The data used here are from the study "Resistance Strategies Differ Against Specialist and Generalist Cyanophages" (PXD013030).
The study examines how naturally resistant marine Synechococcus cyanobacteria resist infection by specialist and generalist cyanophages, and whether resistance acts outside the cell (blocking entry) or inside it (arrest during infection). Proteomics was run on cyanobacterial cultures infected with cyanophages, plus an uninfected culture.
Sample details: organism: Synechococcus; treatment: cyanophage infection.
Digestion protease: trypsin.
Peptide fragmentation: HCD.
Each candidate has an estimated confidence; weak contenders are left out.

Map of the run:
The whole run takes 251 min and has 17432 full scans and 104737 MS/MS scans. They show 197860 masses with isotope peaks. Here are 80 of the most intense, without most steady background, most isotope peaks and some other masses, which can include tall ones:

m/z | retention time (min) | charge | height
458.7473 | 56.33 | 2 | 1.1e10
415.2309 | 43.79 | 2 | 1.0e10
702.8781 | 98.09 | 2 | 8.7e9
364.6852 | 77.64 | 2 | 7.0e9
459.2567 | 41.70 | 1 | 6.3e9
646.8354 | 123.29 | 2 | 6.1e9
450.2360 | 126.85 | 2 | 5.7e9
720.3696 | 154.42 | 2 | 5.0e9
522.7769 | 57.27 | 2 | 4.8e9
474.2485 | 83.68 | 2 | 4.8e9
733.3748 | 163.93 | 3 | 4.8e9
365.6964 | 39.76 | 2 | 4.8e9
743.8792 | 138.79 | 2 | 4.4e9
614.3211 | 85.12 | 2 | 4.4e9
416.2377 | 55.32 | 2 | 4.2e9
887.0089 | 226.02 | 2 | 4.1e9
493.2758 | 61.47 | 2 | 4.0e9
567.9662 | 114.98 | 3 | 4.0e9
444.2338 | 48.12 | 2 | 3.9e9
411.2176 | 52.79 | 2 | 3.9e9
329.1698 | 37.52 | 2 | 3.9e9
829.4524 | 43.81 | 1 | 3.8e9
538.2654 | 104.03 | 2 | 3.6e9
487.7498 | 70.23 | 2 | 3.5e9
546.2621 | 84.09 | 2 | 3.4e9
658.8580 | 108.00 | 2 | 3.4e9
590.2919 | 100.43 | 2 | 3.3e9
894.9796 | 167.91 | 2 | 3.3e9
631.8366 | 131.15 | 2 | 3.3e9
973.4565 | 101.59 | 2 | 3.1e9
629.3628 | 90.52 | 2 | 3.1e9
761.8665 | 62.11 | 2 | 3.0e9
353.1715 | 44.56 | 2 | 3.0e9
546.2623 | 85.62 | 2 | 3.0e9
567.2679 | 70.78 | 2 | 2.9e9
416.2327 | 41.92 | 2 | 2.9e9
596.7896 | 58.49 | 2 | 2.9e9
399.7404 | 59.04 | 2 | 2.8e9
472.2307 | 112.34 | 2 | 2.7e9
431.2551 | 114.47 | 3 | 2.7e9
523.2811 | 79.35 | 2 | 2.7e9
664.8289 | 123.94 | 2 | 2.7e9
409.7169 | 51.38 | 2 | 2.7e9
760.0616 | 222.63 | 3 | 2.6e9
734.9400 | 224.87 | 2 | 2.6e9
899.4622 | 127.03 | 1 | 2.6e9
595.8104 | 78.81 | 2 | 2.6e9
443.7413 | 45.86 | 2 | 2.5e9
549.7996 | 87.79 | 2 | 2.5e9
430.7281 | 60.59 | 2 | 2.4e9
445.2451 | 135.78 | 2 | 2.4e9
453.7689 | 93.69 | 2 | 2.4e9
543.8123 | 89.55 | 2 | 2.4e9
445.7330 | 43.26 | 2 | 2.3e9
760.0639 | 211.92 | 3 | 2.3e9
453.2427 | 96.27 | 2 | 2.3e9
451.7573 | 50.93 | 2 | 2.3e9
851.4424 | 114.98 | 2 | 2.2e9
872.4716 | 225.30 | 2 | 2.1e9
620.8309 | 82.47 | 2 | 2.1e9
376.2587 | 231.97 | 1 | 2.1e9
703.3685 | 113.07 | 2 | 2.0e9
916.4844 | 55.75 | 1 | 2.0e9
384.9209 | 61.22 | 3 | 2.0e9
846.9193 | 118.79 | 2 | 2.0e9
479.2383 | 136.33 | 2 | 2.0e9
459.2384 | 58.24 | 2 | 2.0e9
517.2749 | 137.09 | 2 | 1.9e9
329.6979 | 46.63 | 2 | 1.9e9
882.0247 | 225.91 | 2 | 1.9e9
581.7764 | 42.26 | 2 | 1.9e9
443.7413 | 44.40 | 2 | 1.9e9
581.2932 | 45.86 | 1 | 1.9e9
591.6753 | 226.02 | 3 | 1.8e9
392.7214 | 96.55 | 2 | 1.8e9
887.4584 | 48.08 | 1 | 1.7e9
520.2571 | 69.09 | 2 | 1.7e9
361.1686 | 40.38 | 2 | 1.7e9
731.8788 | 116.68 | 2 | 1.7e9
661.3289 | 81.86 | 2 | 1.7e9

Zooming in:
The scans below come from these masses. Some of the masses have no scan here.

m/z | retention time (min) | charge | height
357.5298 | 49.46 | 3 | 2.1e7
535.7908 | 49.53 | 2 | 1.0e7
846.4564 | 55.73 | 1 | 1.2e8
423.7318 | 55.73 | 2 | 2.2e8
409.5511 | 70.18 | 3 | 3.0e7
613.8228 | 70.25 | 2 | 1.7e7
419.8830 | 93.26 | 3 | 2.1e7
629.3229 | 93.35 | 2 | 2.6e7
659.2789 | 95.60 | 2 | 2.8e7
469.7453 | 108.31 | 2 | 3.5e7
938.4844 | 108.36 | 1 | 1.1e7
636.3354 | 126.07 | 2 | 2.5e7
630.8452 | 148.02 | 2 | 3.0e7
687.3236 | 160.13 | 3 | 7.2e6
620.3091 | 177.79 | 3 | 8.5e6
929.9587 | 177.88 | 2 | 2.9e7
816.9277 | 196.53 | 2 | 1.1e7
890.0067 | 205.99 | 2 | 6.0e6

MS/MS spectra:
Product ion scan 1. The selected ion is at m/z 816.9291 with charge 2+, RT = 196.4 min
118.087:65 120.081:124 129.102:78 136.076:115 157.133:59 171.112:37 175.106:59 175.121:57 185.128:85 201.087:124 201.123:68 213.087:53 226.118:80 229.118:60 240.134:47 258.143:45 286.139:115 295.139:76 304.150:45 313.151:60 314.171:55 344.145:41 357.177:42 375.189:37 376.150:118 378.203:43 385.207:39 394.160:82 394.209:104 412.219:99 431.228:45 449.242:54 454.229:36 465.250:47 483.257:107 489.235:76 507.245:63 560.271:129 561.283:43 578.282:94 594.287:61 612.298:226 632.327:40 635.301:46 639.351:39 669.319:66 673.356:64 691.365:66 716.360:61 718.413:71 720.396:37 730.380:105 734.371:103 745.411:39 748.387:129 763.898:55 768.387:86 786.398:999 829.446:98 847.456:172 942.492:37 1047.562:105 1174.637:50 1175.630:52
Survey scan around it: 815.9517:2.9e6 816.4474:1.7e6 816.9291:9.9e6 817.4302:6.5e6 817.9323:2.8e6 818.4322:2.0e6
Peak labels: 118.087 = y1, 175.106 = y2, 304.150 = y3, 375.189 = y4, 561.283 = y6, 632.327 = y7, 786.398 = y9, 942.492 = y11, 394.160 = b3, 507.245 = b4, 578.282 = b5, 691.365 = b6, 748.387 = b7, 847.456 = b8, 286.139 = y3-H2O, 357.177 = y4-H2O, 768.387 = y9-H2O, 213.087 = b2-H2O, 376.150 = b3-H2O, 489.235 = b4-H2O, 560.271 = b5-H2O, 673.356 = b6-H2O, 730.380 = b7-H2O, 829.446 = b8-H2O, 720.396 = a7, 157.133 = int LA-CO, 171.112 = int LG, 185.128 = int LA, 201.087 = int AE, 226.118 = int PGA, 240.134 = int ASV-H2O, 258.143 = int ASV, 313.151 = int PGAS, 378.203 = int TYL, 412.219 = int PGASV, 449.242 = int TYLA, 483.257 = int PGASVA, 136.076 = Imm-Y
Candidate: ETYLALGVPGASVAEGV
ID confidence: 0.99

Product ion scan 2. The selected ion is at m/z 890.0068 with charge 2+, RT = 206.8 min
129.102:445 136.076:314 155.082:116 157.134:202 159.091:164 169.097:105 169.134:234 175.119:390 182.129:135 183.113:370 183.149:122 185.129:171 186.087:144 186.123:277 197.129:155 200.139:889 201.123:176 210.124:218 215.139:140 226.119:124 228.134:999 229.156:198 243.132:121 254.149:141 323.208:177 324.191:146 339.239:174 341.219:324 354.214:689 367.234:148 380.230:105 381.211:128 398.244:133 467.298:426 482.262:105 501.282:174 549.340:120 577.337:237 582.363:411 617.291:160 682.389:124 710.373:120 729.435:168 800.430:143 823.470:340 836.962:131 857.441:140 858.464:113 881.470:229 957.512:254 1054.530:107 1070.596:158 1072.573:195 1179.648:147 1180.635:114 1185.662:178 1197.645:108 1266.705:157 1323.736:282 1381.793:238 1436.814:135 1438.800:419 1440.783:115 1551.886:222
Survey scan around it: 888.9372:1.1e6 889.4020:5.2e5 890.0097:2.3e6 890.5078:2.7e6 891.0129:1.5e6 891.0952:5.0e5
Peak labels: 229.156 = y2, 582.363 = y6, 729.435 = y7, 858.464 = y8, 1072.573 = y10, 1185.662 = y11, 1381.793 = y13, 1438.800 = y14, 1551.886 = y15, 228.134 = b2, 341.219 = b3, 398.244 = b4, 1197.645 = b11, 339.239 = y3-H2O, 1266.705 = y12-H2O, 682.389 = y13-H2O^2+, 210.124 = b2-H2O, 323.208 = b3-H2O, 324.191 = b3-NH3, 380.230 = b4-H2O, 381.211 = b4-NH3, 577.337 = b6-NH3, 1179.648 = b11-H2O, 1180.635 = b11-NH3, 823.470 = b16-H2O^2+, 200.139 = a2, 155.082 = int GP, 169.097 = int PA, 169.134 = int PV-CO, 186.123 = int GK, 197.129 = int PV, 226.119 = int PAG, 254.149 = int GPV, 354.214 = int PAGK, 367.234 = int VIGP, 467.298 = int PAGKL
Candidate: QVIGPVLDVEFPAGKLP
ID confidence: 0.99

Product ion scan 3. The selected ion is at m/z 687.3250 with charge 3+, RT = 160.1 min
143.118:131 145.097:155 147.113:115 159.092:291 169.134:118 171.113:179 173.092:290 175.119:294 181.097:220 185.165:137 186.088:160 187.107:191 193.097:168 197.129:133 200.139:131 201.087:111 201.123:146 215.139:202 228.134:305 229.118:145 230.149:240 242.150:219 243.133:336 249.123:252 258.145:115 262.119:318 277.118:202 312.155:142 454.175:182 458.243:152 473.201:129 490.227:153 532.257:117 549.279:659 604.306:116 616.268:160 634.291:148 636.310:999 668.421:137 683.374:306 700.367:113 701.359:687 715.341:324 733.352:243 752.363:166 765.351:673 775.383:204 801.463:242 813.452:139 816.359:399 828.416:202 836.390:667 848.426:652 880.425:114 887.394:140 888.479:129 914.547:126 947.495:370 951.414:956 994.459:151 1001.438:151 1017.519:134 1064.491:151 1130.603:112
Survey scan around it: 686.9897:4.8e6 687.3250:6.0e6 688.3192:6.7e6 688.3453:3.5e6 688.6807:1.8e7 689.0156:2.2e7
Peak labels: 175.119 = y1, 549.279 = y4, 636.310 = y5, 765.351 = y6, 836.390 = y7, 951.414 = y8, 1064.491 = y9, 277.118 = b2, 733.352 = b7, 880.425 = b8, 994.459 = b9, 532.257 = y4-NH3, 616.268 = b6-H2O, 715.341 = b7-H2O, 249.123 = a2, 490.227 = int FNLD
Candidate: FEGQATVFNLDAESPNYR selected as M+2
ID confidence: 0.99

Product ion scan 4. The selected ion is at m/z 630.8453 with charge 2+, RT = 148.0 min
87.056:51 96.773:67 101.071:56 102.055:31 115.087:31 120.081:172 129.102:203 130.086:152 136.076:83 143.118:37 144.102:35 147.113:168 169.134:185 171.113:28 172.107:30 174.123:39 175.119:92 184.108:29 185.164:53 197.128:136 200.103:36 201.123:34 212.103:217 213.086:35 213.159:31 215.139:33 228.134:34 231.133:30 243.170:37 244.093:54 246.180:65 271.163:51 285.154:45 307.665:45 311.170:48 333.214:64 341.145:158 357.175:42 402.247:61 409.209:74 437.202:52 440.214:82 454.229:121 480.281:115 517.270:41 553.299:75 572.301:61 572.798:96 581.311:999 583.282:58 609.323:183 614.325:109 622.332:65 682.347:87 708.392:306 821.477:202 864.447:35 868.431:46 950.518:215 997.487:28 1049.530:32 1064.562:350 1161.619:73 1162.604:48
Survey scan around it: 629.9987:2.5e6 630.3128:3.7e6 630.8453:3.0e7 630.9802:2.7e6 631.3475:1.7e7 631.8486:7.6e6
Peak labels: 147.113 = y1, 246.180 = y2, 333.214 = y3, 480.281 = y4, 609.323 = y5, 708.392 = y6, 821.477 = y7, 950.518 = y8, 1064.562 = y9, 1161.619 = y10, 581.311 = y10^2+, 197.128 = b2, 311.170 = b3, 440.214 = b4, 553.299 = b5, 129.102 = y1-H2O, 130.086 = y1-NH3, 572.301 = y10-H2O^2+, 572.798 = y10-NH3^2+, 169.134 = a2, 622.332 = precursor-NH3^2+, 184.108 = int PN-CO, 185.164 = int LV-CO, 212.103 = int PN, 213.159 = int LV, 244.093 = int NE, 341.145 = int PNE, 357.175 = int NEL, 454.229 = int PNEL, 682.347 = int PNELVE, 87.056 = Imm-N, 102.055 = Imm-E, 120.081 = Imm-F, 1162.604 = y10 M+1
Candidate: VPNELVEFSVK
ID confidence: 0.99

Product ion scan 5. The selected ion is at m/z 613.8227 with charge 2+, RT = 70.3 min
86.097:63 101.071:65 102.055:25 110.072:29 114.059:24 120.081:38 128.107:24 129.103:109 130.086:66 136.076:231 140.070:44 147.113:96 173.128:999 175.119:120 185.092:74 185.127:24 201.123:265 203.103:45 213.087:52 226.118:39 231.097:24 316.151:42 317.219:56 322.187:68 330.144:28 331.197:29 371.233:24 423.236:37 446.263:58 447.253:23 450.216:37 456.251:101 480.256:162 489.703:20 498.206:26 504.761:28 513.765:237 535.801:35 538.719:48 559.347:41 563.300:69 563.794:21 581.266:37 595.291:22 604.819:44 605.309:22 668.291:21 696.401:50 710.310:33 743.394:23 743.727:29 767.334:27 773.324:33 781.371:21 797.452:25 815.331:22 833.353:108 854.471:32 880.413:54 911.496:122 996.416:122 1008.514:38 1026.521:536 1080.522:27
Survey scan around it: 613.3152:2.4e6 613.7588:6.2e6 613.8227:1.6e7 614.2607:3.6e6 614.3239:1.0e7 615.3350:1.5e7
Peak labels: 147.113 = y1, 317.219 = y3, 446.263 = y4, 559.347 = y5, 696.401 = y6, 797.452 = y7, 854.471 = y8, 911.496 = y9, 456.251 = y9^2+, 1026.521 = y10, 513.765 = y10^2+, 563.300 = y11^2+, 201.123 = b2, 316.151 = b3, 1080.522 = b11, 129.103 = y1-H2O, 130.086 = y1-NH3, 1008.514 = y10-H2O, 504.761 = y10-H2O^2+, 173.128 = a2, 604.819 = precursor-H2O^2+, 605.309 = precursor-NH3^2+, 86.097 = Imm-L/I, 102.055 = Imm-E, 110.072 = Imm-H, 563.794 = y11^2+ M+1
Candidate: TVDGGTHIEGLK
ID confidence: 0.99

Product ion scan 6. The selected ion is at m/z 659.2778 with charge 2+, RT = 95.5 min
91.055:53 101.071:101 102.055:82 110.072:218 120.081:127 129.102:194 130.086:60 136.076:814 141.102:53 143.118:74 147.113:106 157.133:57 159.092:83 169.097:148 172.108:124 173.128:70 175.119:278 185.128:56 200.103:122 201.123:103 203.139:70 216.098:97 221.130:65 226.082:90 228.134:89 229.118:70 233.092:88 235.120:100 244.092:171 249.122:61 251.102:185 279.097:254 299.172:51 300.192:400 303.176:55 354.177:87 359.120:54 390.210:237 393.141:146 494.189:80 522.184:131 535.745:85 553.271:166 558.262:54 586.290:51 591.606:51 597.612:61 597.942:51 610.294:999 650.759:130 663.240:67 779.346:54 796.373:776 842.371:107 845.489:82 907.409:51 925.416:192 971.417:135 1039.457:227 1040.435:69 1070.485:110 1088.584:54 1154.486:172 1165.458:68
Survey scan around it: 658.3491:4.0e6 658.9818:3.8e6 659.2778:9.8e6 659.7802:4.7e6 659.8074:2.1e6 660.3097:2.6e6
Peak labels: 175.119 = y1, 303.176 = y2, 390.210 = y3, 553.271 = y4, 610.294 = y5, 796.373 = y6, 925.416 = y7, 1039.457 = y8, 1154.486 = y9, 279.097 = b2, 393.141 = b3, 522.184 = b4, 779.346 = y6-NH3, 907.409 = y7-H2O, 251.102 = a2, 494.189 = a4, 650.759 = precursor-NH3^2+, 216.098 = int SQ, 226.082 = int NE-H2O, 244.092 = int NE, 359.120 = int DNE, 101.071 = Imm-Q, 102.055 = Imm-E, 136.076 = Imm-Y, 159.092 = Imm-W
Candidate: YDNEWGYSQR
ID confidence: 0.99

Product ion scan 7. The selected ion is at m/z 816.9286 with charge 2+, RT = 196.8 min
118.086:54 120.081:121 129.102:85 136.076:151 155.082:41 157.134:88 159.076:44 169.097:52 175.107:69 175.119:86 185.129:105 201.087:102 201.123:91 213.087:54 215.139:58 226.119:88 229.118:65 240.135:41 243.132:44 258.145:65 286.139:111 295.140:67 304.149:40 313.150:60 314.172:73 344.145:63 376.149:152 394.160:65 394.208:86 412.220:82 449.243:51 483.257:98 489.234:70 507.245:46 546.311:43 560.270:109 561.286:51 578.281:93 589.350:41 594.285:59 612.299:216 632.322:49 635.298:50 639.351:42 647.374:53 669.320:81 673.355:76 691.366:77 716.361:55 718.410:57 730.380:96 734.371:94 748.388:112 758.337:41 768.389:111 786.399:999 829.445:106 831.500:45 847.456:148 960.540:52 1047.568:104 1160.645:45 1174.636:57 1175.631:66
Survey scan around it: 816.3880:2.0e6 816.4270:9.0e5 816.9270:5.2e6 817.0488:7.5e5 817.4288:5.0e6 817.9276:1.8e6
The same precursor as scan 1 and at about the same time. The peaks in common include scan 1's b7, b8, y1, y2, y3, y6, y7 and y9.
Peak labels: 118.086 = y1, 175.107 = y2, 304.149 = y3, 561.286 = y6, 632.322 = y7, 786.399 = y9, 394.160 = b3, 507.245 = b4, 578.281 = b5, 691.366 = b6, 748.388 = b7, 847.456 = b8, 286.139 = y3-H2O, 768.389 = y9-H2O, 213.087 = b2-H2O, 376.149 = b3-H2O, 489.234 = b4-H2O, 560.270 = b5-H2O, 673.355 = b6-H2O, 730.380 = b7-H2O, 829.445 = b8-H2O, 155.082 = int PG, 157.134 = int LA-CO, 159.076 = int AS, 185.129 = int LA, 201.087 = int AE, 226.119 = int PGA, 240.135 = int ASV-H2O, 258.145 = int ASV, 313.150 = int PGAS, 412.220 = int PGASV, 449.243 = int TYLA, 483.257 = int PGASVA, 136.076 = Imm-Y
Candidate: ETYLALGVPGASVAEGV
ID confidence: 0.99

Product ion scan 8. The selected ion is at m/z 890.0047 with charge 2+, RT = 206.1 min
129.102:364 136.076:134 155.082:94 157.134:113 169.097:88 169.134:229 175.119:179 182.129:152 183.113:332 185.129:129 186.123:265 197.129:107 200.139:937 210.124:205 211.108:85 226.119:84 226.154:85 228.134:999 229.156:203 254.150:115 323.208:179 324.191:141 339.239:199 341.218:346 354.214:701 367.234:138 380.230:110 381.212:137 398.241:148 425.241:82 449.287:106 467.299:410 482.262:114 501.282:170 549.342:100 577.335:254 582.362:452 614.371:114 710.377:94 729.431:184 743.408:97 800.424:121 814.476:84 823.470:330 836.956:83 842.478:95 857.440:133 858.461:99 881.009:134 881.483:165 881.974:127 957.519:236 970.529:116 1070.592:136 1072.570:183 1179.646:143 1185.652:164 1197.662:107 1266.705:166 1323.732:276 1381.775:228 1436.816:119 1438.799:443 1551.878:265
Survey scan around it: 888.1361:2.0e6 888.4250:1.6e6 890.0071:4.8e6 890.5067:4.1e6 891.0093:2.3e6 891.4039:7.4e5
The same precursor as scan 2. Shared peaks include scan 2's y2, y6, y7, y10, y11, y13, y14 and y15.
Peak labels: 229.156 = y2, 582.362 = y6, 729.431 = y7, 1072.570 = y10, 1185.652 = y11, 1381.775 = y13, 1438.799 = y14, 1551.878 = y15, 228.134 = b2, 341.218 = b3, 398.241 = b4, 1197.662 = b11, 339.239 = y3-H2O, 1266.705 = y12-H2O, 210.124 = b2-H2O, 211.108 = b2-NH3, 323.208 = b3-H2O, 324.191 = b3-NH3, 380.230 = b4-H2O, 381.212 = b4-NH3, 577.335 = b6-NH3, 1179.646 = b11-H2O, 823.470 = b16-H2O^2+, 200.139 = a2, 881.009 = precursor-H2O^2+, 155.082 = int GP, 169.097 = int PA, 169.134 = int PV-CO, 186.123 = int GK, 197.129 = int PV, 226.119 = int PAG, 254.150 = int GPV, 354.214 = int PAGK, 367.234 = int VIGP, 425.241 = int PVLD, 467.299 = int PAGKL
Candidate: QVIGPVLDVEFPAGKLP
ID confidence: 0.99

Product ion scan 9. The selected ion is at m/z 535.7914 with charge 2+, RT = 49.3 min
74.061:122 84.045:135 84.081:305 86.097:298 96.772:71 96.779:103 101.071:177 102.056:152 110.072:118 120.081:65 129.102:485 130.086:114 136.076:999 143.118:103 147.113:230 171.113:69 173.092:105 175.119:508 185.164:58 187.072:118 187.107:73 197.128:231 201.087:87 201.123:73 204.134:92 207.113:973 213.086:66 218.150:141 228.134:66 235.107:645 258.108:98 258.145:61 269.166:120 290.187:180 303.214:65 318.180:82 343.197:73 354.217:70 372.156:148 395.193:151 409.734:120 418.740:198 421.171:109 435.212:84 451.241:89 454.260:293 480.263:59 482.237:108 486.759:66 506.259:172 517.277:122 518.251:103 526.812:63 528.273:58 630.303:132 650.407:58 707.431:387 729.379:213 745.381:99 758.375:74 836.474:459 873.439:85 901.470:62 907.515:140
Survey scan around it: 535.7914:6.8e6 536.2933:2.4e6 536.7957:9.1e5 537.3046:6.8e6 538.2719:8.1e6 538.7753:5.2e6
Peak labels: 175.119 = y1, 303.214 = y2, 269.166 = y4^2+, 650.407 = y5, 707.431 = y6, 354.217 = y6^2+, 836.474 = y7, 418.740 = y7^2+, 907.515 = y8, 454.260 = y8^2+, 235.107 = b2, 421.171 = b4, 409.734 = y7-H2O^2+, 207.113 = a2, 143.118 = int GL-CO, 171.113 = int GL, 173.092 = int AE-CO, 187.072 = int EG, 201.087 = int AE, 258.108 = int AEG, 84.045 = Imm-E-H2O, 84.081 = Imm-K-NH3, 86.097 = Imm-L/I, 102.056 = Imm-E, 110.072 = Imm-H, 136.076 = Imm-Y
Candidate: YAEGLPHKR
ID confidence: 0.99

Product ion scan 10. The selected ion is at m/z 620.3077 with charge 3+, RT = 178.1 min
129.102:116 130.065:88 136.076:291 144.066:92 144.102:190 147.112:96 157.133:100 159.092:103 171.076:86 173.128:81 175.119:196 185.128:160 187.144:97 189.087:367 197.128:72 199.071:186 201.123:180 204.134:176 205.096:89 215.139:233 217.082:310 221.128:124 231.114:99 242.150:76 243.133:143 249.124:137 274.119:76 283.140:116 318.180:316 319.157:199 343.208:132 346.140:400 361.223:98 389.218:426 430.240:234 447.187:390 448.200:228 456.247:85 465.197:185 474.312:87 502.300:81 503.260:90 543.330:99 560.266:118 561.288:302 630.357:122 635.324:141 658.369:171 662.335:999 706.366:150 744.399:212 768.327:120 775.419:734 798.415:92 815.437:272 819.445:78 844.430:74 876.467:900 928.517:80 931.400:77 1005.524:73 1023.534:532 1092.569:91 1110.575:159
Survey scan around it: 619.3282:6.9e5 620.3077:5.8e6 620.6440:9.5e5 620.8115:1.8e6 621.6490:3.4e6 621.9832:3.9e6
Peak labels: 175.119 = y1, 343.208 = y3, 430.240 = y4, 543.330 = y5, 630.357 = y6, 744.399 = y7, 815.437 = y8, 928.517 = y9, 274.119 = b2, 768.327 = b7, 931.400 = b8, 798.415 = y8-NH3, 456.247 = y9-NH3^2+, 136.076 = Imm-Y, 159.092 = Imm-W
Candidate: WSPDPGQYIANSLSPAR
ID confidence: 0.99

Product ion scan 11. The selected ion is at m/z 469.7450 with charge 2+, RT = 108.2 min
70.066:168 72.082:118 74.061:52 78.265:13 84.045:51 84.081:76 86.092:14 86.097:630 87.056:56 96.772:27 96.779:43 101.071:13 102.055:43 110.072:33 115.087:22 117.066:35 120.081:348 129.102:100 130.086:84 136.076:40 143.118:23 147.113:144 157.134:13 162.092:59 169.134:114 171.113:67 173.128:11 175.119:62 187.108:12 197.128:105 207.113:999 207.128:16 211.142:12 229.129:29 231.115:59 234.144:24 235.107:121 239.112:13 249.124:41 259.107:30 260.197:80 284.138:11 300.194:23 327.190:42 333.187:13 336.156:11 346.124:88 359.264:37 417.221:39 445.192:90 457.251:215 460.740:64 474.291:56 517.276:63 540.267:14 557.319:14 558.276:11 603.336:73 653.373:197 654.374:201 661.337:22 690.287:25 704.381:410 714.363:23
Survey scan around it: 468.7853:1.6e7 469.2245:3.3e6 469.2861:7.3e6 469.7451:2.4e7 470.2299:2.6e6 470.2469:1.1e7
Peak labels: 147.113 = y1, 260.197 = y2, 359.264 = y3, 474.291 = y4, 603.336 = y5, 704.381 = y6, 235.107 = b2, 336.156 = b3, 129.102 = y1-H2O, 130.086 = y1-NH3, 417.221 = y7-H2O^2+, 207.113 = a2, 460.740 = precursor-H2O^2+, 231.115 = int FT-H2O, 249.124 = int FT, 346.124 = int TED, 445.192 = int TEDV, 72.082 = Imm-V, 74.061 = Imm-T, 84.045 = Imm-E-H2O, 84.081 = Imm-K-NH3, 86.097 = Imm-L/I, 102.055 = Imm-E, 120.081 = Imm-F
Candidate: SFTEDVLK
ID confidence: 0.99

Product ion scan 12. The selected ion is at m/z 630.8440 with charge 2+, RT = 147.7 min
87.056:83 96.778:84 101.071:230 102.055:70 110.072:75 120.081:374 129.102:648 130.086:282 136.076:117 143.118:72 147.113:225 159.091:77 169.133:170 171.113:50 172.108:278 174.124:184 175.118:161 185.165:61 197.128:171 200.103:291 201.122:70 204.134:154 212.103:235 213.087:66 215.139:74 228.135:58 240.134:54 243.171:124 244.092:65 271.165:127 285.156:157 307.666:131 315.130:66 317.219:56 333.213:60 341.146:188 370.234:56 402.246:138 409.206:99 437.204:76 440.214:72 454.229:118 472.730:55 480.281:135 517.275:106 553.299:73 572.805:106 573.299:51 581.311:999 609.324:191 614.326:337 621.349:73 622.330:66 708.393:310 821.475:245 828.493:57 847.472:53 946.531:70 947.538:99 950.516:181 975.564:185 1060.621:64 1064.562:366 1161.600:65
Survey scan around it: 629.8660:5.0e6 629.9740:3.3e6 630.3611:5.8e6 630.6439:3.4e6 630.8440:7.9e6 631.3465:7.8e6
Same precursor as scan 4 and at about the same time. The peaks in common include that scan's y3, y4, y5, y6, y7, y8, y9 and y10^2+.
Peak labels: 147.113 = y1, 333.213 = y3, 480.281 = y4, 609.324 = y5, 708.393 = y6, 821.475 = y7, 950.516 = y8, 1064.562 = y9, 581.311 = y10^2+, 197.128 = b2, 440.214 = b4, 553.299 = b5, 129.102 = y1-H2O, 130.086 = y1-NH3, 169.133 = a2, 622.330 = precursor-NH3^2+, 212.103 = int PN, 244.092 = int NE, 341.146 = int PNE, 454.229 = int PNEL, 87.056 = Imm-N, 102.055 = Imm-E, 120.081 = Imm-F
Candidate: VPNELVEFSVK
ID confidence: 0.99

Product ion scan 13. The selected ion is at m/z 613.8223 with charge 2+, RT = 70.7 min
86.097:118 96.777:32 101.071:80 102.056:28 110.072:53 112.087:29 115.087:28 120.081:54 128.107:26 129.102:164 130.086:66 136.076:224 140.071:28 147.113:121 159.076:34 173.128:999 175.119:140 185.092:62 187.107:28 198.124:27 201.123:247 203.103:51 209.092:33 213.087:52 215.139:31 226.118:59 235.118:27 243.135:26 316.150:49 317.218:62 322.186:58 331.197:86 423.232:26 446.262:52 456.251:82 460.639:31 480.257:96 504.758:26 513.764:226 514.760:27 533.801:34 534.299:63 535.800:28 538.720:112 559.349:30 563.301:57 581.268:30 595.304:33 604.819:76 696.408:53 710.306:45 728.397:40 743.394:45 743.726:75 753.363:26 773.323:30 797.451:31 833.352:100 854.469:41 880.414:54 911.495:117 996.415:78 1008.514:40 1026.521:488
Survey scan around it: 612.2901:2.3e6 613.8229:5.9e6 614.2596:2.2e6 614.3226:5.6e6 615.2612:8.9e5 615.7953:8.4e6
Same precursor as scan 5 and at about the same time. Shared peaks include that scan's y6, y7, y8, y9, y9^2+, y10, y10^2+ and y11^2+.
Peak labels: 147.113 = y1, 317.218 = y3, 446.262 = y4, 559.349 = y5, 696.408 = y6, 797.451 = y7, 854.469 = y8, 911.495 = y9, 456.251 = y9^2+, 1026.521 = y10, 513.764 = y10^2+, 563.301 = y11^2+, 201.123 = b2, 316.150 = b3, 129.102 = y1-H2O, 130.086 = y1-NH3, 1008.514 = y10-H2O, 504.758 = y10-H2O^2+, 173.128 = a2, 604.819 = precursor-H2O^2+, 159.076 = int GT, 215.139 = int IE-CO, 243.135 = int IE, 86.097 = Imm-L/I, 102.056 = Imm-E, 110.072 = Imm-H
Candidate: TVDGGTHIEGLK
ID confidence: 0.99

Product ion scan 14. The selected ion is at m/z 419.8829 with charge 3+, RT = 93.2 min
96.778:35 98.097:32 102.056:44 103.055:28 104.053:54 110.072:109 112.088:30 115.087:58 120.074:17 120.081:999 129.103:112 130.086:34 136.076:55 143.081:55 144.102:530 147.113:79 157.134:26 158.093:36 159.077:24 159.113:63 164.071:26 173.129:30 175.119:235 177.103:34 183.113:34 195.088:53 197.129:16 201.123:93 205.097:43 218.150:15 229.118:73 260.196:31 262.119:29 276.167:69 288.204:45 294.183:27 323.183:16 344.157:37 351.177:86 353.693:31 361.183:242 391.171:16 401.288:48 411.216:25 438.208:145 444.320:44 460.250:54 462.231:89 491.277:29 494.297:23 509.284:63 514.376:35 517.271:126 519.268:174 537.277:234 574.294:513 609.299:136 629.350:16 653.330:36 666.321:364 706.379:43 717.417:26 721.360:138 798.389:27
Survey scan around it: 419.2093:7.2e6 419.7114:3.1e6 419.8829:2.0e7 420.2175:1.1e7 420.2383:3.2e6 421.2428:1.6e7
Peak labels: 175.119 = y1, 361.183 = y3, 460.250 = y4, 517.271 = y5, 574.294 = y6, 721.360 = y7, 195.088 = b2, 351.177 = b4, 438.208 = b5, 537.277 = b6, 798.389 = b9, 158.093 = y1-NH3, 344.157 = y3-NH3, 519.268 = b6-H2O, 323.183 = a4, 509.284 = a6, 177.103 = int FG-CO, 205.097 = int FG, 262.119 = int FGG, 102.056 = Imm-E, 110.072 = Imm-H, 112.088 = Imm-R-NH3, 120.081 = Imm-F
Candidate: HGGVSVFGGVGER
ID confidence: 0.99

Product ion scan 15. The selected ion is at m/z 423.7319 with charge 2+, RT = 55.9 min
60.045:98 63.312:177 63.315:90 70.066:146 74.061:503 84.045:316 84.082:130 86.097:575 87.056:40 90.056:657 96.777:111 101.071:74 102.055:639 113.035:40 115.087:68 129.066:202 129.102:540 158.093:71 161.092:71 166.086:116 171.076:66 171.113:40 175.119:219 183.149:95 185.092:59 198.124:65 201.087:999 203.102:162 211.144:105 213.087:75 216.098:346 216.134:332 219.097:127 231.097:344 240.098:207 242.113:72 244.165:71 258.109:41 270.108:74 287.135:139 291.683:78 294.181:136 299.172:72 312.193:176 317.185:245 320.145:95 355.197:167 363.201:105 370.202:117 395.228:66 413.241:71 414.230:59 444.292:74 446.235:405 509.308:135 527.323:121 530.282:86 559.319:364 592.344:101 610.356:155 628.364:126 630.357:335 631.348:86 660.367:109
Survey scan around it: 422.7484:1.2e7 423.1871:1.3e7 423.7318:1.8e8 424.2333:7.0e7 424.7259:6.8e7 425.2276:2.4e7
Peak labels: 90.056 = y1, 219.097 = y2, 320.145 = y3, 530.282 = y5, 631.348 = y6, 216.134 = b2, 317.185 = b3, 414.230 = b4, 527.323 = b5, 628.364 = b6, 201.087 = y2-H2O, 198.124 = b2-H2O, 299.172 = b3-H2O, 509.308 = b5-H2O, 610.356 = b6-H2O, 370.202 = b7-H2O^2+, 60.045 = a1, 294.181 = int TPL-H2O, 312.193 = int TPL, 413.241 = int TPLT, 70.066 = Imm-P, 74.061 = Imm-T, 84.045 = Imm-E-H2O, 84.082 = Imm-K-NH3, 86.097 = Imm-L/I, 102.055 = Imm-E
Candidate: SKTPLTEA
ID confidence: 0.99

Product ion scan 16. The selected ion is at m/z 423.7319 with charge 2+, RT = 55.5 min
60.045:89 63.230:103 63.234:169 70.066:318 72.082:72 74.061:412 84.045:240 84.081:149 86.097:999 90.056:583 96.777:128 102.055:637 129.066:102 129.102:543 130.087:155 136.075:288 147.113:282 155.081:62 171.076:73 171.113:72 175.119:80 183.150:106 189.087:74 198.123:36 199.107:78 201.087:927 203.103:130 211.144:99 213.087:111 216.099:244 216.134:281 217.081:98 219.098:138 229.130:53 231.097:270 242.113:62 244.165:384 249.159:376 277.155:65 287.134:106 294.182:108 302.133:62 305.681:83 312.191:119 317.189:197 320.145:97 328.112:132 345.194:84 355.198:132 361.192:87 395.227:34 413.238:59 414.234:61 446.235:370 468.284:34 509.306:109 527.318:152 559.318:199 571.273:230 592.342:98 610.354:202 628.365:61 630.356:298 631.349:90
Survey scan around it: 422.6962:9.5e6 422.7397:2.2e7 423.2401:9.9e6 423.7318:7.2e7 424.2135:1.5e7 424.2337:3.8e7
The same precursor as scan 15 and at about the same time. Recurring here: that scan's b2, b4, b5, b6, y1, y2 and y3.
Peak labels: 90.056 = y1, 219.098 = y2, 320.145 = y3, 216.134 = b2, 414.234 = b4, 527.318 = b5, 628.365 = b6, 201.087 = y2-H2O, 302.133 = y3-H2O, 198.123 = b2-H2O, 199.107 = b2-NH3, 509.306 = b5-H2O, 610.354 = b6-H2O, 305.681 = b6-H2O^2+, 60.045 = a1, 294.182 = int TPL-H2O, 312.191 = int TPL, 413.238 = int TPLT, 70.066 = Imm-P, 74.061 = Imm-T, 84.045 = Imm-E-H2O, 84.081 = Imm-K-NH3, 86.097 = Imm-L/I, 102.055 = Imm-E
Candidate: SKTPLTEA
ID confidence: 0.99

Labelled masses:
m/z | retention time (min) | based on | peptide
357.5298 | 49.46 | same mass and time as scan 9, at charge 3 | YAEGLPHKR
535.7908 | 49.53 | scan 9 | YAEGLPHKR
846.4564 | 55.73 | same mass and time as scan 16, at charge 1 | SKTPLTEA
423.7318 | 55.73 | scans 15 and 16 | SKTPLTEA
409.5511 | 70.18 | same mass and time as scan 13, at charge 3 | TVDGGTHIEGLK
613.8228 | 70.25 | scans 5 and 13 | TVDGGTHIEGLK
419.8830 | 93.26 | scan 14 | HGGVSVFGGVGER
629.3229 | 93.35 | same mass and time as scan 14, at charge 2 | HGGVSVFGGVGER
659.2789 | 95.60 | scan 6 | YDNEWGYSQR
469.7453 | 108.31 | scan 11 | SFTEDVLK
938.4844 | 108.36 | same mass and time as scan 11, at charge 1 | SFTEDVLK
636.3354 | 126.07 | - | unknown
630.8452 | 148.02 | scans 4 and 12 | VPNELVEFSVK
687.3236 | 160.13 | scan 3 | FEGQATVFNLDAESPNYR selected as M+2
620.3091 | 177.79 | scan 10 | WSPDPGQYIANSLSPAR
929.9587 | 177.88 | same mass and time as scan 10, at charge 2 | WSPDPGQYIANSLSPAR
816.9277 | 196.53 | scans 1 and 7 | ETYLALGVPGASVAEGV
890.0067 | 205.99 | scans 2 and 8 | QVIGPVLDVEFPAGKLP